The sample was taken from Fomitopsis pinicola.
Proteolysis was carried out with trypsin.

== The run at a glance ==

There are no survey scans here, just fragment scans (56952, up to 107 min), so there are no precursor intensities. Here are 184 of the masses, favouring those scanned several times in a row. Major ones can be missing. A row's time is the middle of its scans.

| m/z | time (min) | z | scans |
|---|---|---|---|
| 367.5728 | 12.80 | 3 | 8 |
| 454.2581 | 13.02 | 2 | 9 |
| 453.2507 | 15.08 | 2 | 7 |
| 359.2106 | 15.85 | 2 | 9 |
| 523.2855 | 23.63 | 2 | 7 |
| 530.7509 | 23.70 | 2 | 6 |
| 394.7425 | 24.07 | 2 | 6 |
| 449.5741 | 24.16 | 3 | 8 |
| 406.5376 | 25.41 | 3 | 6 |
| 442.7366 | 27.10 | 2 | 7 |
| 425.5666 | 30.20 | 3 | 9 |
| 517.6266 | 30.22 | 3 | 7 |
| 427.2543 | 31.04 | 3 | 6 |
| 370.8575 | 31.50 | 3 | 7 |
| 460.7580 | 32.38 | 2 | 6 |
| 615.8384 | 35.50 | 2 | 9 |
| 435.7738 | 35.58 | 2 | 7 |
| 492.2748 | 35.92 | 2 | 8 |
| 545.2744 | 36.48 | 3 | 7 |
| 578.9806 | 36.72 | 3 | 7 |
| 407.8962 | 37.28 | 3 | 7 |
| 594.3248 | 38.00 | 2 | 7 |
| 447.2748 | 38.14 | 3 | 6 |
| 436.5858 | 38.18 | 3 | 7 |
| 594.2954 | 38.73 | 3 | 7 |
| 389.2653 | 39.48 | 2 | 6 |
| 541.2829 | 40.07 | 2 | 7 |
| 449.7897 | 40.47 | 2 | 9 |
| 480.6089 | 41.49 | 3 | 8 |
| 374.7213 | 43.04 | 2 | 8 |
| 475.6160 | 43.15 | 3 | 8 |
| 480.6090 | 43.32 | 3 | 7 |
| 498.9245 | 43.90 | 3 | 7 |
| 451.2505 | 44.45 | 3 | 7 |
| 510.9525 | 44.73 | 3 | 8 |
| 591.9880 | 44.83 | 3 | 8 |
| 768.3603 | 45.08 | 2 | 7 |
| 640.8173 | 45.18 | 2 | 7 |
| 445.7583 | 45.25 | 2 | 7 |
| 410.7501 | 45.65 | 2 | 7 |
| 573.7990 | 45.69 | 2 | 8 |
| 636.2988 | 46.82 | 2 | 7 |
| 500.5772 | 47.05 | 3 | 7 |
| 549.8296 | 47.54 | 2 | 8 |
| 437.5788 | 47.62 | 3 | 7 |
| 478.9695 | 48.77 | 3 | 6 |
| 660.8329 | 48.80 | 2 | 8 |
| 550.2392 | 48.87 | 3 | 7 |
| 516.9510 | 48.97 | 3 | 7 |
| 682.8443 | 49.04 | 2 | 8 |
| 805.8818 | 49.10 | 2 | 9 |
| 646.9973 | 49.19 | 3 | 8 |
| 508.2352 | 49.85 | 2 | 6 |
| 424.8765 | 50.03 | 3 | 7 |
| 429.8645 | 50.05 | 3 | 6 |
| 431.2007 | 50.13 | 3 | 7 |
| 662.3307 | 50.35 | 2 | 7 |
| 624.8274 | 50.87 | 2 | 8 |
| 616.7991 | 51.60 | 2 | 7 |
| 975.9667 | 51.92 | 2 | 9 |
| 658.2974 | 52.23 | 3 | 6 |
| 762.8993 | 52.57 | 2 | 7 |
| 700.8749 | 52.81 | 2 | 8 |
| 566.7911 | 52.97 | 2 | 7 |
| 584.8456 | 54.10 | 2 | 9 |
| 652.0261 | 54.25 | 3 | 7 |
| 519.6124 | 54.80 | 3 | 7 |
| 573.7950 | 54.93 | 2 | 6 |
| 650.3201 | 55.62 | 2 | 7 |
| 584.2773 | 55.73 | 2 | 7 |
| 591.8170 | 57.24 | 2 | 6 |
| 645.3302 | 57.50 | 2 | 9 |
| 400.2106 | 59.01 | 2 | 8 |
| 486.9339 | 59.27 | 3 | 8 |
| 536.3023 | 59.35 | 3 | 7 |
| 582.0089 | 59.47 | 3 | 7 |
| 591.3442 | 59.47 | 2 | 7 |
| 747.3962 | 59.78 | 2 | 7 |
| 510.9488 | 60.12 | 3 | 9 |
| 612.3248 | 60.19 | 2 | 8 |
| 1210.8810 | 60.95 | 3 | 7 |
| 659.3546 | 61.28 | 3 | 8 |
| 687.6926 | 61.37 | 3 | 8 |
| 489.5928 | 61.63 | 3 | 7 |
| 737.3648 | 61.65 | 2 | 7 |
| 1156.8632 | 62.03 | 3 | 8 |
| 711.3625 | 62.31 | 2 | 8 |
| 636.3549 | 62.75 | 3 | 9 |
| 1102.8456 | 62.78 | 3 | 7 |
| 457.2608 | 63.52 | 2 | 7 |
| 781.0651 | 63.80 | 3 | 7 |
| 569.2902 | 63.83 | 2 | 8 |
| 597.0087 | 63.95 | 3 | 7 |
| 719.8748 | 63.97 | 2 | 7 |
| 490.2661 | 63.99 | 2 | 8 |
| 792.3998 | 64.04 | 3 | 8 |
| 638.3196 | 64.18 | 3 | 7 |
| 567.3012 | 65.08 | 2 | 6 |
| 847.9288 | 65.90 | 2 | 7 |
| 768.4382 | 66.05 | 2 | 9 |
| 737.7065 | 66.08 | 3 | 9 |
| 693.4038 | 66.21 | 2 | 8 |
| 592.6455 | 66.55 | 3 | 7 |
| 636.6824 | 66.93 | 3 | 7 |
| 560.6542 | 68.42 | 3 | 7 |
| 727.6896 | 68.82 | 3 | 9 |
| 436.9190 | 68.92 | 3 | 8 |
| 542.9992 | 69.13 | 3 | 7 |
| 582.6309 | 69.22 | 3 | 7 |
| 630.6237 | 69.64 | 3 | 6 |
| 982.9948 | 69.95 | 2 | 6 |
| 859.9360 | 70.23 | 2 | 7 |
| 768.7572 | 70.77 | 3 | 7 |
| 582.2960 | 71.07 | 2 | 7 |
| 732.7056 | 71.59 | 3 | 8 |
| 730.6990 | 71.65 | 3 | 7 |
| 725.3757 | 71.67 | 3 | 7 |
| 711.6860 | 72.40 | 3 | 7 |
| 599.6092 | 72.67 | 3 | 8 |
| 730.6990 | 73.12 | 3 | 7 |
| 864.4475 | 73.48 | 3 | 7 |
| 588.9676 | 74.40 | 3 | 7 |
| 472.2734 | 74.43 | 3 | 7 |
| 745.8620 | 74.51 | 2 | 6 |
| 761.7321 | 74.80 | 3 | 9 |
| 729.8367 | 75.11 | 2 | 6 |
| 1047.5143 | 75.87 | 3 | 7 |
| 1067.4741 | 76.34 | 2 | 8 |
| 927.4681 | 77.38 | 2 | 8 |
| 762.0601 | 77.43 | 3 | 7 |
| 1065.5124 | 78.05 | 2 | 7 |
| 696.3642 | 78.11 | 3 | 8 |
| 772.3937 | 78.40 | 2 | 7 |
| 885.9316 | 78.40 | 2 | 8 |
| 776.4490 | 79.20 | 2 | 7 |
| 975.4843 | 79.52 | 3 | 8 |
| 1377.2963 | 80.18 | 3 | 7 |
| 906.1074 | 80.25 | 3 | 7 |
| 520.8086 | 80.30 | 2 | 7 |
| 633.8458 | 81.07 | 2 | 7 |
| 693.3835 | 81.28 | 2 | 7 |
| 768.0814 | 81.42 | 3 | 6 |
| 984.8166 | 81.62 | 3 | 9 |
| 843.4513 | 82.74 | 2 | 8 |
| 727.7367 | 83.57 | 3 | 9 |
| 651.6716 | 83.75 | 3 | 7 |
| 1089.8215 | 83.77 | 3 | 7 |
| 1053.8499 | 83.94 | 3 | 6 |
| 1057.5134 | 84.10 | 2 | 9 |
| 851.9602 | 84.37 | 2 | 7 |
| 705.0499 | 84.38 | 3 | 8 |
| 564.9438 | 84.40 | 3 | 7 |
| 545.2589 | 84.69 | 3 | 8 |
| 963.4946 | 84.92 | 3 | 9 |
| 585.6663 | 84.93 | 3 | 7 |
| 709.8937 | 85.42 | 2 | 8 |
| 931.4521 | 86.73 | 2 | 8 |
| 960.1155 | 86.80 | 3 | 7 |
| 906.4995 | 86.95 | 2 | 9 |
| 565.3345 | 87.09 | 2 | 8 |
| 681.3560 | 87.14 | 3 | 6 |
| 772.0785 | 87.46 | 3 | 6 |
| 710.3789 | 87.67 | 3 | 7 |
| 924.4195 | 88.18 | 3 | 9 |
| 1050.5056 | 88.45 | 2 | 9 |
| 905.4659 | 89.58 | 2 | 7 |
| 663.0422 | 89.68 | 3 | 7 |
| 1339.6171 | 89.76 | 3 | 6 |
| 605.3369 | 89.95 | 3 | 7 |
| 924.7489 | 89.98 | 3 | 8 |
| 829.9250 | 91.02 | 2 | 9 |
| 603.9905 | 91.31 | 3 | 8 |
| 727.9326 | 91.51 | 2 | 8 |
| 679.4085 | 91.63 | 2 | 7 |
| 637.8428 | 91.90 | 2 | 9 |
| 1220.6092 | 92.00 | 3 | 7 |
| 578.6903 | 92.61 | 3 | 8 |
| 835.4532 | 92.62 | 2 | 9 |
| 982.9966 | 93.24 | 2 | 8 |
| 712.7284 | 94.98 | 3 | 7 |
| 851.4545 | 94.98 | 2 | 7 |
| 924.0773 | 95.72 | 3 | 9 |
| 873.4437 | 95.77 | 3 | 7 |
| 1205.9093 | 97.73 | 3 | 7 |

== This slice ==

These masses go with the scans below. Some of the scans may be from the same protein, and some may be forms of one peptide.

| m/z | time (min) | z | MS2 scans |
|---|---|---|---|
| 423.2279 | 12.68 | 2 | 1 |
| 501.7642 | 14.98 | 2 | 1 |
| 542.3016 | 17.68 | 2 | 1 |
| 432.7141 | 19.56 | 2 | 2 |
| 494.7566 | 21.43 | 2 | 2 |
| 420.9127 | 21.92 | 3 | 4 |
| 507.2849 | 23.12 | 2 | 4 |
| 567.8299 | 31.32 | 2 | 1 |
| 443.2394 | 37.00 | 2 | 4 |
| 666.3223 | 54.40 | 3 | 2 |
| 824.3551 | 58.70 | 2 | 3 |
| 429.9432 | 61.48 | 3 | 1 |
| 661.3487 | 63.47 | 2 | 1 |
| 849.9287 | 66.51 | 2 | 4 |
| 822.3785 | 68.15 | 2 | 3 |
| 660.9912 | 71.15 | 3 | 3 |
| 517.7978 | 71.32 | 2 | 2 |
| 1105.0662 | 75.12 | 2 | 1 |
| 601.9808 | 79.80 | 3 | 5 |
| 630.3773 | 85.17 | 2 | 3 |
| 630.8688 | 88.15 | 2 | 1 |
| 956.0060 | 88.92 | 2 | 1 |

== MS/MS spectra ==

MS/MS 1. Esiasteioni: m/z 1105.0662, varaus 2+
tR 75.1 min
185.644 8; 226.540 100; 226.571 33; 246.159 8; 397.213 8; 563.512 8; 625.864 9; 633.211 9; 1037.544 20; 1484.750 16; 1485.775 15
Peaks accounted for: {"y2": 246.159, "y10": 1037.544, "y15": 1484.750}
First choice: LSPLADQGGYAVASNYGSLVAR
How sure: 60%
Source protein: Man(5)GlcNAc(2)-PP-dolichol translocation protein RFT1 (DAEQUDRAFT_42875, A0A165LDG1, Daedalea quercina), if the peptide is right

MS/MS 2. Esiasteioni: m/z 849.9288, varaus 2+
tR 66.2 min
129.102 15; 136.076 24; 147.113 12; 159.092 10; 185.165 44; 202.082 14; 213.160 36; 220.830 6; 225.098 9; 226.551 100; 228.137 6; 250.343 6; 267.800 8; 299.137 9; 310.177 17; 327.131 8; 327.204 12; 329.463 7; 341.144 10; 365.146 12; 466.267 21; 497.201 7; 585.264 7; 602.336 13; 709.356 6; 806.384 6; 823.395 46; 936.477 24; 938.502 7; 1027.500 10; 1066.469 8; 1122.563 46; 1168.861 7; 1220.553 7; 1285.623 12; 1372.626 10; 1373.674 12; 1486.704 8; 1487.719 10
Peaks accounted for: {"y1": 147.113, "y2": 310.177, "y4": 466.267, "y6": 709.356, "y7": 823.395, "y8": 936.477, "y9": 1122.563, "y10": 1285.623, "y12": 1486.704, "b2": 213.160, "b3": 327.204, "y1-18": 129.102, "y7-17": 806.384, "a2": 185.165, "int. NS": 202.082, "int. NSY": 365.146, "Imm-Y": 136.076, "Imm-W": 159.092, "y12 iso1": 1487.719}
First choice: VLNSYWINQDGVYK
How sure: 99%
Source protein: Ribosomal protein L15 (FOMPIDRAFT_1021970, S8G1W8, Fomitopsis schrenkii)

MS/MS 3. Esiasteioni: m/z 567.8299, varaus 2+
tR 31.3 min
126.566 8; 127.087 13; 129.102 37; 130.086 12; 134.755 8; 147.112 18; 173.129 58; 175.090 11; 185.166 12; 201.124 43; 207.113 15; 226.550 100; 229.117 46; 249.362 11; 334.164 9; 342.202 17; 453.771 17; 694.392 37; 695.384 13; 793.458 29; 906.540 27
Peaks accounted for: {"y5": 694.392, "y6": 793.458, "y7": 906.540, "y7^2": 453.771, "b2": 229.117, "b3": 342.202, "a2": 201.124}
First choice: VELVKEYVR
How sure: 90%
Source protein: ATP citrate synthase (FOMPIDRAFT_1136654, S8F2S2, Fomitopsis schrenkii)

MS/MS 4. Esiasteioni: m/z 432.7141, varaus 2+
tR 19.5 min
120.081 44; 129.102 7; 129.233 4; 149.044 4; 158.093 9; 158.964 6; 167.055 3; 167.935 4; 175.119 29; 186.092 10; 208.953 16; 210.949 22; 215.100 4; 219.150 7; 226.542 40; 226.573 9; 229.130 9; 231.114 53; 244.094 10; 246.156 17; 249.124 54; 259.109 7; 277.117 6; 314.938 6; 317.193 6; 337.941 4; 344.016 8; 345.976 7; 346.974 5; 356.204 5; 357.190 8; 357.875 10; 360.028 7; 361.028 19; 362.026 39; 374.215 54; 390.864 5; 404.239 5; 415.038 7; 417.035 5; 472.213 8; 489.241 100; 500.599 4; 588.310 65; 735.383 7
Peaks accounted for: {"y1": 175.119, "y2": 246.156, "y3": 374.215, "y4": 489.241, "y5": 588.310, "y6": 735.383, "b2": 277.117, "y1-17": 158.093, "y2-17": 229.130, "y3-18": 356.204, "y3-17": 357.190, "y4-17": 472.213, "b2-18": 259.109, "a2": 249.124, "int. VD": 215.100, "int. DQ": 244.094, "Imm-F": 120.081}
First choice: EFVDQAR
How sure: 99%
Source protein: ATP citrate synthase (FOMPIDRAFT_1136654, S8F2S2, Fomitopsis schrenkii)

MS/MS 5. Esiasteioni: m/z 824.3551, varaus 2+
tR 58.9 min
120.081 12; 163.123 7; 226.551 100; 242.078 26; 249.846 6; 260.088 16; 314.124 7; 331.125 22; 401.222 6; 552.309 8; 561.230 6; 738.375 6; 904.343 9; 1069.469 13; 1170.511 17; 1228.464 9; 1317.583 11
Peaks accounted for: {"y4": 552.309, "y6": 738.375, "y9": 1069.469, "y10": 1170.511, "y11": 1317.583, "b3": 260.088, "b4": 331.125, "b3-18": 242.078, "b6-18": 561.230, "Imm-F": 120.081}
First choice: DSGAFTSDEADEYIK
How sure: 90%
Source protein: ATP citrate synthase (FOMPIDRAFT_1136654, S8F2S2, Fomitopsis schrenkii)

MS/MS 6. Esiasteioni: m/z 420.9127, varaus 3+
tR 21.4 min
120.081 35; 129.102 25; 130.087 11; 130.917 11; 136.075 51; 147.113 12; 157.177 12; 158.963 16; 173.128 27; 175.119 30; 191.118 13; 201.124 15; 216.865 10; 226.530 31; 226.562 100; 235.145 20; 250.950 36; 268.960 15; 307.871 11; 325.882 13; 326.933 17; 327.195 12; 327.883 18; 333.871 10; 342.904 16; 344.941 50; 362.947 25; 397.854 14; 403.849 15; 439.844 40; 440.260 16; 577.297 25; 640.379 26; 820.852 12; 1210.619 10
Peaks accounted for: none
First choice: unknown

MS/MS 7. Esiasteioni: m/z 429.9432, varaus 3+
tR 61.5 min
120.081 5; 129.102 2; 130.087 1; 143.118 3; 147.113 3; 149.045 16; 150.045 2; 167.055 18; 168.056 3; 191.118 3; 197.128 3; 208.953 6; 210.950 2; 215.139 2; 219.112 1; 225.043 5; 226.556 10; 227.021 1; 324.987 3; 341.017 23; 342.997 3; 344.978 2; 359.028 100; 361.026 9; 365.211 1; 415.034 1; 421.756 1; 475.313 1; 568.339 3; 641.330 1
Peaks accounted for: {"y1": 147.113, "y9^2": 475.313, "y1-18": 129.102, "y1-17": 130.087, "a2": 143.118}
First choice: AVPAHGVVALLLK
How sure: 60%
Source protein: Alpha-galactosidase (FOMPIDRAFT_161682, S8F7I3, Fomitopsis schrenkii), if the peptide is right

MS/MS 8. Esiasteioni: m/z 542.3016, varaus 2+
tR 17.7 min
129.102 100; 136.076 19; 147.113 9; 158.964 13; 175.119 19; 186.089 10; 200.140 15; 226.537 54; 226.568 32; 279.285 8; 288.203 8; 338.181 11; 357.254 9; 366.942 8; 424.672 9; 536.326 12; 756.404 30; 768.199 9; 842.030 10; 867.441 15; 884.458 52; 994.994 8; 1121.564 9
Peaks accounted for: {"y1": 175.119, "y2": 338.181, "y4": 536.326, "y6": 756.404, "y7": 884.458, "b2": 200.140, "y7-17": 867.441, "Imm-Y": 136.076}
First choice: AKQGYVVYR
How sure: 99%
Source protein: Ribosomal protein L15 (FOMPIDRAFT_1021970, S8G1W8, Fomitopsis schrenkii)

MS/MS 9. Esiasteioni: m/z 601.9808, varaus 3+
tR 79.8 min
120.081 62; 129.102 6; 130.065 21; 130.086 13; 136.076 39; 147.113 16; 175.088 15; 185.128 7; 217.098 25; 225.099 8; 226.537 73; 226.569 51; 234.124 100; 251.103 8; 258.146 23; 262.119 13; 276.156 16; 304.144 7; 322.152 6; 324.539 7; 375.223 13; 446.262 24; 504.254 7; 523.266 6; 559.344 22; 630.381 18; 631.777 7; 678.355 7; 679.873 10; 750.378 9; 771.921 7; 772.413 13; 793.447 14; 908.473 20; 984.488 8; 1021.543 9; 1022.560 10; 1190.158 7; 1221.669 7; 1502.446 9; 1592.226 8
Peaks accounted for: {"y1": 147.113, "y2": 276.156, "y3": 375.223, "y4": 446.262, "y5": 559.344, "y6": 630.381, "y7": 793.447, "y8": 908.473, "y9": 1021.543, "y11": 1221.669, "y12^2": 679.873, "y14^2": 771.921, "b2": 262.119, "y1-18": 129.102, "y1-17": 130.086, "y2-18": 258.146, "a2": 234.124, "int. AL": 185.128, "int. SH": 225.099, "int. PSH": 322.152, "Imm-F": 120.081, "Imm-Y": 136.076}
First choice: NFPSHSLLDYALAVEK
How sure: 99%
Source protein: ATP citrate synthase (FOMPIDRAFT_1136654, S8F2S2, Fomitopsis schrenkii)

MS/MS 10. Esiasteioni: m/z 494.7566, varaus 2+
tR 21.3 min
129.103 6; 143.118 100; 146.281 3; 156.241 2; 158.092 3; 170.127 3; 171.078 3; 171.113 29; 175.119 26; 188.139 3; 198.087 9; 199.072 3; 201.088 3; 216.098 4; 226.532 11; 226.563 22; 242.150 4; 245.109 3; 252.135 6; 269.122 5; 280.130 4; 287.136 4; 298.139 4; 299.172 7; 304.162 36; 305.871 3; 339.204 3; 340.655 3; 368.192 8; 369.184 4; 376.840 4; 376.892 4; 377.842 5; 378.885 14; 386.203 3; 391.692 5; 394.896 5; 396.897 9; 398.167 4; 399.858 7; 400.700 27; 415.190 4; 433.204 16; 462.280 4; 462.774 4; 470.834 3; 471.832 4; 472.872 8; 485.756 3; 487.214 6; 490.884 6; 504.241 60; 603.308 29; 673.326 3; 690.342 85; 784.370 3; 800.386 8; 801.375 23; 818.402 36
Peaks accounted for: {"y1": 175.119, "y2": 304.162, "y3": 433.204, "y4": 504.241, "y5": 603.308, "y6": 690.342, "y7": 818.402, "b2": 171.113, "b3": 299.172, "b4": 386.203, "y1-17": 158.092, "y2-17": 287.136, "y3-18": 415.190, "y4-17": 487.214, "y7-18": 800.386, "y7-17": 801.375, "y7-18^2": 400.700, "b4-18": 368.192, "a2": 143.118, "prec-18^2": 485.756, "int. QS-18": 198.087, "int. AE": 201.088, "int. QS": 216.098, "int. LQ": 242.150}
First choice: GLQSVAEER
How sure: 99%
Source protein: Ribosomal protein L15 (FOMPIDRAFT_1021970, S8G1W8, Fomitopsis schrenkii)

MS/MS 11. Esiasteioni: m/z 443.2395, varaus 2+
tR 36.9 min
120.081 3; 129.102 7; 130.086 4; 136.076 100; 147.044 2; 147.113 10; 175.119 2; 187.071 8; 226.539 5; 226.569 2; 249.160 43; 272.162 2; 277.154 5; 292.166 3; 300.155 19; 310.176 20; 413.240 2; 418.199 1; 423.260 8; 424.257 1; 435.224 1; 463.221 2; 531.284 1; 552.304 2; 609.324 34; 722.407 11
Peaks accounted for: {"y1": 147.113, "y2": 310.176, "y3": 423.260, "y4": 552.304, "y5": 609.324, "y6": 722.407, "b2": 277.154, "b4": 463.221, "y1-18": 129.102, "y1-17": 130.086, "y2-18": 292.166, "a2": 249.160, "a4": 435.224, "int. GE": 187.071, "int. IGE": 300.155, "int. IGEL": 413.240, "Imm-Y": 136.076}
First choice: YIGELYK
How sure: 95%
Source protein: Ribosomal protein L15 (FOMPIDRAFT_1021970, S8G1W8, Fomitopsis schrenkii)

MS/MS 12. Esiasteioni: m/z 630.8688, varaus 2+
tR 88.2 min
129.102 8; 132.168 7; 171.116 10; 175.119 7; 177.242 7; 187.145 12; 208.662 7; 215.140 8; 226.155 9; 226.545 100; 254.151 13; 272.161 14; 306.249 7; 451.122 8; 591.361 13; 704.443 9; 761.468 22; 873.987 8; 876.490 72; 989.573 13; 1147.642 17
Peaks accounted for: {"y1": 175.119, "y5": 591.361, "y6": 704.443, "y7": 761.468, "y8": 876.490, "y9": 989.573, "y11": 1147.642, "b2": 171.116, "b3": 272.161, "b3-18": 254.151, "int. TL-28": 187.145, "int. TL": 215.140}
First choice: IGTLN[Deamidated]GLFVLGR
How sure: 99%
Source protein: ATP citrate synthase (FOMPIDRAFT_1136654, S8F2S2, Fomitopsis schrenkii)

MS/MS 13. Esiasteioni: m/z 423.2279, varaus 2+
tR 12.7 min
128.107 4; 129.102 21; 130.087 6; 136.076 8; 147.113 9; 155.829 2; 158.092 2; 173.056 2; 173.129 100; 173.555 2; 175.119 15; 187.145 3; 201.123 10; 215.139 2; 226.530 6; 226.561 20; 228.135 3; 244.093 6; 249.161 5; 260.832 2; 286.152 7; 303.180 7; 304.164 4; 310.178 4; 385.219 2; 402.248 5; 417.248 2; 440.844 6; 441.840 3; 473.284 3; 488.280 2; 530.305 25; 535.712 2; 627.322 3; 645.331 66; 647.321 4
Peaks accounted for: {"y1": 175.119, "y3": 303.180, "y4": 402.248, "y5": 473.284, "y6": 530.305, "y7": 645.331, "b2": 201.123, "y1-17": 158.092, "y3-17": 286.152, "y4-17": 385.219, "y7-18": 627.322, "a2": 173.129, "int. DG": 173.056, "int. GAV": 228.135, "int. DGA": 244.093}
First choice: TVDGAVGAR
How sure: 99%
Source protein: Acetyltransferase component of pyruvate dehydrogenase complex (FOMPIDRAFT_1022106, S8EFU5, Fomitopsis schrenkii)

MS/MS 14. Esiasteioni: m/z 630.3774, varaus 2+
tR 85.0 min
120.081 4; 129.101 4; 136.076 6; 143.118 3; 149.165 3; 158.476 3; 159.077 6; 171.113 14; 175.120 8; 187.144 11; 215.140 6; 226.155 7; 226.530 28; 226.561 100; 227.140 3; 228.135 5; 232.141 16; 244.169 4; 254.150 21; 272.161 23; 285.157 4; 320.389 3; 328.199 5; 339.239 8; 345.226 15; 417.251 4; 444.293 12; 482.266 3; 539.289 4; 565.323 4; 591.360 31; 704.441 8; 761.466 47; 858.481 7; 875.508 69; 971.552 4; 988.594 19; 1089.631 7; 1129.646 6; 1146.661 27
Relative to scan 12, this peptide measures about 0.98 Da lighter. Shared peaks include that scan's b2, b3, y1, y5, y6 and y7. Moved by the same mass: scan 12's y8 to 875.508, y9 to 988.594, y11 to 1146.661.
Peaks accounted for: {"y1": 175.120, "y2": 232.141, "y3": 345.226, "y4": 444.293, "y5": 591.360, "y6": 704.441, "y7": 761.466, "y8": 875.508, "y9": 988.594, "y10": 1089.631, "y11": 1146.661, "b2": 171.113, "b3": 272.161, "y3-17": 328.199, "y8-17": 858.481, "y11-17": 1129.646, "y11-17^2": 565.323, "b3-18": 254.150, "b5-17": 482.266, "b6-17": 539.289, "a2": 143.118, "a3": 244.169, "int. GT": 159.077, "int. TL-28": 187.144, "int. TL": 215.140, "int. LN": 228.135, "int. LNG": 285.157, "int. GLFV": 417.251, "Imm-F": 120.081}
First choice: IGTLNGLFVLGR
How sure: 99%
Source protein: ATP citrate synthase (FOMPIDRAFT_1136654, S8F2S2, Fomitopsis schrenkii)

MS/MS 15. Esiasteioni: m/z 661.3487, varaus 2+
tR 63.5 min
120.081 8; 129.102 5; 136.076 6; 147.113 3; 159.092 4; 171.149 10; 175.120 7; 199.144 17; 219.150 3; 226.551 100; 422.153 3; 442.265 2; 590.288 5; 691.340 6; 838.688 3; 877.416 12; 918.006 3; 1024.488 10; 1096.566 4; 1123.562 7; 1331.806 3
Peaks accounted for: {"y1": 175.120, "y5": 590.288, "y6": 691.340, "y7": 877.416, "y8": 1024.488, "y9": 1123.562, "b2": 199.144, "a2": 171.149, "Imm-F": 120.081, "Imm-W": 159.092}
First choice: VVVFWTANTER
How sure: 99%
Source protein: Inositol-3-phosphate synthase (FOMPIDRAFT_1022843, S8FW50, Fomitopsis schrenkii)

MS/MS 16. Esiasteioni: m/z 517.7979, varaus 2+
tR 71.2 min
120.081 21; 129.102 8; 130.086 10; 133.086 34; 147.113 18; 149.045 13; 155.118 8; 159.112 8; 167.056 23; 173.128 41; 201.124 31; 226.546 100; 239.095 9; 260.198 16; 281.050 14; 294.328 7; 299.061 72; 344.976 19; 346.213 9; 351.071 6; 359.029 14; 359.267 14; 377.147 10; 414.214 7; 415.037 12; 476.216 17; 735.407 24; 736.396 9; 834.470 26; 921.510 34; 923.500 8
Peaks accounted for: {"y1": 147.113, "y2": 260.198, "y3": 359.267, "y6": 735.407, "y7": 834.470, "y8": 921.510, "b2": 201.124, "y1-18": 129.102, "y1-17": 130.086, "a2": 173.128, "int. NDF": 377.147, "int. VNDF": 476.216, "Imm-F": 120.081}
First choice: LSVNDFVLK
How sure: 99%
Source protein: Acetyltransferase component of pyruvate dehydrogenase complex (FOMPIDRAFT_1022106, S8EFU5, Fomitopsis schrenkii)

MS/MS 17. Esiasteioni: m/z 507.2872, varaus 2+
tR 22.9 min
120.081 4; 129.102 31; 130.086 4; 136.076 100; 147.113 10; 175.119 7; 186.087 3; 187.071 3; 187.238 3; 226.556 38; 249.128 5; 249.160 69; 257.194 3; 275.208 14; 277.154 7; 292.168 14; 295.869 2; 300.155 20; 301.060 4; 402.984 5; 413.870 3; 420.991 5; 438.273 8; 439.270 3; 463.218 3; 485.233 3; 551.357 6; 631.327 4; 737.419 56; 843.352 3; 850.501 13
Relative to scan 11, the neutral mass is about 128.10 Da heavier. Recurring here: that scan's b2, b4 and y1. Moved by the same mass: that scan's y2 to 438.273 (y3 here), y3 to 551.357 (y4 here), y5 to 737.419 (y6 here), y6 to 850.501 (y7 here).
Peaks accounted for: {"y1": 147.113, "y2": 275.208, "y3": 438.273, "y4": 551.357, "y6": 737.419, "y7": 850.501, "b2": 277.154, "b4": 463.218, "y1-18": 129.102, "y1-17": 130.086, "a2": 249.160, "int. GE": 187.071, "int. YK": 292.168, "int. IGE": 300.155, "Imm-Y": 136.076}
First choice: YIGELYKK
How sure: 99%
Source protein: Ribosomal protein L15 (FOMPIDRAFT_1021970, S8G1W8, Fomitopsis schrenkii)

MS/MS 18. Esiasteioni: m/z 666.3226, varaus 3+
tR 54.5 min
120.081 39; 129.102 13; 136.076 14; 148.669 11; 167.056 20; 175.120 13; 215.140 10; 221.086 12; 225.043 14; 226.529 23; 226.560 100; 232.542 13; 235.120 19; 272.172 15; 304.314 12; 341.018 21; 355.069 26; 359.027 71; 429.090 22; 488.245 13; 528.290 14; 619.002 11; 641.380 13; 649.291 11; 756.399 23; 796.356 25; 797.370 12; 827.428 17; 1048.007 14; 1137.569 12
Peaks accounted for: {"y1": 175.120, "y2": 272.172, "y4": 528.290, "y5": 641.380, "y6": 756.399, "y7": 827.428, "b2": 235.120, "b6": 649.291, "b7": 796.356, "Imm-F": 120.081}
First choice: HPADDIFINM[Oxidation]ADIQQPR
How sure: 99%
Source protein: ATP citrate synthase (FOMPIDRAFT_1136654, S8F2S2, Fomitopsis schrenkii)

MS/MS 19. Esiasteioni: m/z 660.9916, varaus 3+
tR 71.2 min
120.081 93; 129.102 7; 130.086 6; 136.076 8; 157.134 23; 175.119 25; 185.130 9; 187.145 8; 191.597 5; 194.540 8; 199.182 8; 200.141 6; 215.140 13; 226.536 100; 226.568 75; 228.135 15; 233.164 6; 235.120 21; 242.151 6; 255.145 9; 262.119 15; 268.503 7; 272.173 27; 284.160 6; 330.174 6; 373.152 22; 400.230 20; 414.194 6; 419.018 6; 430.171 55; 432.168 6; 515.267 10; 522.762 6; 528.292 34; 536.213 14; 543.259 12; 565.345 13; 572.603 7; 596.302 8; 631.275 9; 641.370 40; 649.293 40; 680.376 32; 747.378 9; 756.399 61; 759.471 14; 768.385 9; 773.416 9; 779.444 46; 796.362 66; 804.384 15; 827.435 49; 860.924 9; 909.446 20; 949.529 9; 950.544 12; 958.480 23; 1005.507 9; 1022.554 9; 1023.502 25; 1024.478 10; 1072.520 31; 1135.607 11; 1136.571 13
Against scan 18, the neutral mass is about 15.99 Da lighter. The peaks in common include scan 18's b6, b7, y1, y2, y4, y5, y6 and y7.
Peaks accounted for: {"y1": 175.119, "y2": 272.173, "y3": 400.230, "y4": 528.292, "y5": 641.370, "y6": 756.399, "y7": 827.435, "y8": 958.480, "y9": 1072.520, "b2": 235.120, "b5": 536.213, "b6": 649.293, "b7": 796.362, "b8": 909.446, "b9": 1023.502, "y2-17": 255.145, "b6-18": 631.275, "int. IN-28": 200.141, "int. IN": 228.135, "int. IQ": 242.151, "Imm-F": 120.081}
First choice: HPADDIFINMADIQQPR
How sure: 99%
Source protein: ATP citrate synthase (FOMPIDRAFT_1136654, S8F2S2, Fomitopsis schrenkii)

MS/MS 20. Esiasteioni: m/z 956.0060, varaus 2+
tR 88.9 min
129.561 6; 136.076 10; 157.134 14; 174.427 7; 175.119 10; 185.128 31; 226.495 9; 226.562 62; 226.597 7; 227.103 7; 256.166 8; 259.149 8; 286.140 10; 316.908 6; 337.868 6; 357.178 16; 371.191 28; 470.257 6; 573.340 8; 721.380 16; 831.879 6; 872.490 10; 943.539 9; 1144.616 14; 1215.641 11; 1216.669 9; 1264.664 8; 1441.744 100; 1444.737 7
Peaks accounted for: {"y1": 175.119, "y5": 573.340, "y7": 872.490, "y8": 943.539, "y10": 1144.616, "y11": 1215.641, "y13": 1441.744, "y13^2": 721.380, "b2": 185.128, "b3": 256.166, "b4": 371.191, "b5": 470.257, "a2": 157.134, "int. PE": 227.103, "int. ADV": 286.140}
First choice: ALADVPEANSAWLGEVIR
How sure: 99%
Source protein: Acetyltransferase component of pyruvate dehydrogenase complex (FOMPIDRAFT_1022106, S8EFU5, Fomitopsis schrenkii)

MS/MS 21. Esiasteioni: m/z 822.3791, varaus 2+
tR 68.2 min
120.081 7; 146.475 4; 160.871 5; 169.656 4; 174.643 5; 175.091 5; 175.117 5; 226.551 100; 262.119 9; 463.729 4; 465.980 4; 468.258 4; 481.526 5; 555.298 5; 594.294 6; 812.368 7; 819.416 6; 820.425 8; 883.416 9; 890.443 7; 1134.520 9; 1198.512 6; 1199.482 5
Peaks accounted for: {"y1": 175.117, "y5": 594.294, "y7": 812.368, "y8": 883.416, "y11": 1198.512, "b3": 262.119, "y9-64": 890.443, "y11-64": 1134.520, "Imm-F": 120.081}
First choice: FGGALDEAAAM[Oxidation]FSNAR
How sure: 90%
Source protein: ATP citrate synthase (FOMPIDRAFT_1136654, S8F2S2, Fomitopsis schrenkii)

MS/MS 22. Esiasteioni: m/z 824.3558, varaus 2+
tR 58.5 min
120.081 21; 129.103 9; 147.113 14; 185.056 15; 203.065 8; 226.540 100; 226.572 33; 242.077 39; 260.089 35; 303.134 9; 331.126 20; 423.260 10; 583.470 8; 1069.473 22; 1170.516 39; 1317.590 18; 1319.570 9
The same precursor as scan 5 and at about the same time. The peaks in common include scan 5's b3, b4, y9, y10 and y11.
Peaks accounted for: {"y1": 147.113, "y3": 423.260, "y9": 1069.473, "y10": 1170.516, "y11": 1317.590, "b2": 203.065, "b3": 260.089, "b4": 331.126, "y1-18": 129.103, "b2-18": 185.056, "b3-18": 242.077, "Imm-F": 120.081}
First choice: DSGAFTSDEADEYIK
How sure: 99%
Source protein: ATP citrate synthase (FOMPIDRAFT_1136654, S8F2S2, Fomitopsis schrenkii)

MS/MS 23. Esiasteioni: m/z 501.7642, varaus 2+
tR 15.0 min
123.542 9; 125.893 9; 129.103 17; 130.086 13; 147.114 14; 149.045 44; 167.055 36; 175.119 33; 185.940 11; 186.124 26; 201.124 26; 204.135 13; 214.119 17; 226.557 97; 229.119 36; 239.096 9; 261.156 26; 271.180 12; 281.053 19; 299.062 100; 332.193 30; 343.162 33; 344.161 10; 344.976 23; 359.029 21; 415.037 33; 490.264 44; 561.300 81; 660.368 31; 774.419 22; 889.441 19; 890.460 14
Peaks accounted for: {"y1": 147.114, "y2": 204.135, "y3": 261.156, "y4": 332.193, "y6": 490.264, "y7": 561.300, "y8": 660.368, "y9": 774.419, "y10": 889.441, "b2": 229.119, "b3": 343.162, "y1-18": 129.103, "y1-17": 130.086, "y2-18": 186.124, "a2": 201.124, "int. NV": 214.119}
First choice: LDNVAGTAGGK
How sure: 99%
Source protein: Glyoxal oxidase (FOMPIDRAFT_1024756, S8F9F1, Fomitopsis schrenkii)

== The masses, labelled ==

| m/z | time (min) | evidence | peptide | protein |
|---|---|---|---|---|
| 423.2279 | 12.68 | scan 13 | TVDGAVGAR | Acetyltransferase component of pyruvate dehydrogenase complex (S8EFU5) |
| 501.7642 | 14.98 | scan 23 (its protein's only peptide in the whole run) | LDNVAGTAGGK | Glyoxal oxidase (S8F9F1) (rests on one peptide) |
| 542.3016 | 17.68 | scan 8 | AKQGYVVYR | Ribosomal protein L15 (S8G1W8) |
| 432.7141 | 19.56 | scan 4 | EFVDQAR | ATP citrate synthase (S8F2S2) |
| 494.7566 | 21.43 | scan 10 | GLQSVAEER | Ribosomal protein L15 (S8G1W8) |
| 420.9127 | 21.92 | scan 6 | no label | - |
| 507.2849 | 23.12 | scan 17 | YIGELYKK | Ribosomal protein L15 (S8G1W8) |
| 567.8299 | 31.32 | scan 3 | VELVKEYVR | ATP citrate synthase (S8F2S2) |
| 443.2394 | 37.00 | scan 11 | YIGELYK | Ribosomal protein L15 (S8G1W8) |
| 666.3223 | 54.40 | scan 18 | HPADDIFINM[Oxidation]ADIQQPR | ATP citrate synthase (S8F2S2) |
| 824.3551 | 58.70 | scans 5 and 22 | DSGAFTSDEADEYIK | ATP citrate synthase (S8F2S2) |
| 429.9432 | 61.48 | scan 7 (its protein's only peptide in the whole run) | AVPAHGVVALLLK (uncertain) | Alpha-galactosidase (S8F7I3), if the peptide is right (rests on one peptide) |
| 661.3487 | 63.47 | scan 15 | VVVFWTANTER | Inositol-3-phosphate synthase (S8FW50) |
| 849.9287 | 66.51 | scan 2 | VLNSYWINQDGVYK | Ribosomal protein L15 (S8G1W8) |
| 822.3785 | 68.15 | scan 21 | FGGALDEAAAM[Oxidation]FSNAR | ATP citrate synthase (S8F2S2) |
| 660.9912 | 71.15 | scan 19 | HPADDIFINMADIQQPR | ATP citrate synthase (S8F2S2) |
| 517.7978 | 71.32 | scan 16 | LSVNDFVLK | Acetyltransferase component of pyruvate dehydrogenase complex (S8EFU5) |
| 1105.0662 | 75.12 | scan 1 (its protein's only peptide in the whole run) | LSPLADQGGYAVASNYGSLVAR (uncertain) | Man(5)GlcNAc(2)-PP-dolichol translocation protein RFT1 (A0A165LDG1), if the peptide is right (rests on one peptide) |
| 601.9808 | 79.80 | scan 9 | NFPSHSLLDYALAVEK | ATP citrate synthase (S8F2S2) |
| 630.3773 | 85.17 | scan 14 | IGTLNGLFVLGR | ATP citrate synthase (S8F2S2) |
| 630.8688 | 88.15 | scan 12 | IGTLN[Deamidated]GLFVLGR | ATP citrate synthase (S8F2S2) |
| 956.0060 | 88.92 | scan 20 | ALADVPEANSAWLGEVIR | Acetyltransferase component of pyruvate dehydrogenase complex (S8EFU5) |

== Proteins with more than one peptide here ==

- Scans 2, 8, 10, 11 and 17: 5 peptides of Ribosomal protein L15 (FOMPIDRAFT_1021970, S8G1W8, Fomitopsis schrenkii). These scans cover residues 6-13, 55-63, 97-105 and 115-128 of its 201 residues.
- Scans 3, 4, 5, 9, 12, 14, 18, 19, 21 and 22: 7 peptides of ATP citrate synthase (FOMPIDRAFT_1136654, S8F2S2, Fomitopsis schrenkii). These scans cover residues 588-603, 611-617, 640-648, 650-665, 692-718 and 739-755 of its 761 residues.
- Scans 13, 16 and 20: 3 peptides of Acetyltransferase component of pyruvate dehydrogenase complex (FOMPIDRAFT_1022106, S8EFU5, Fomitopsis schrenkii). These scans cover residues 276-284, 289-306 and 425-433 of its 450 residues.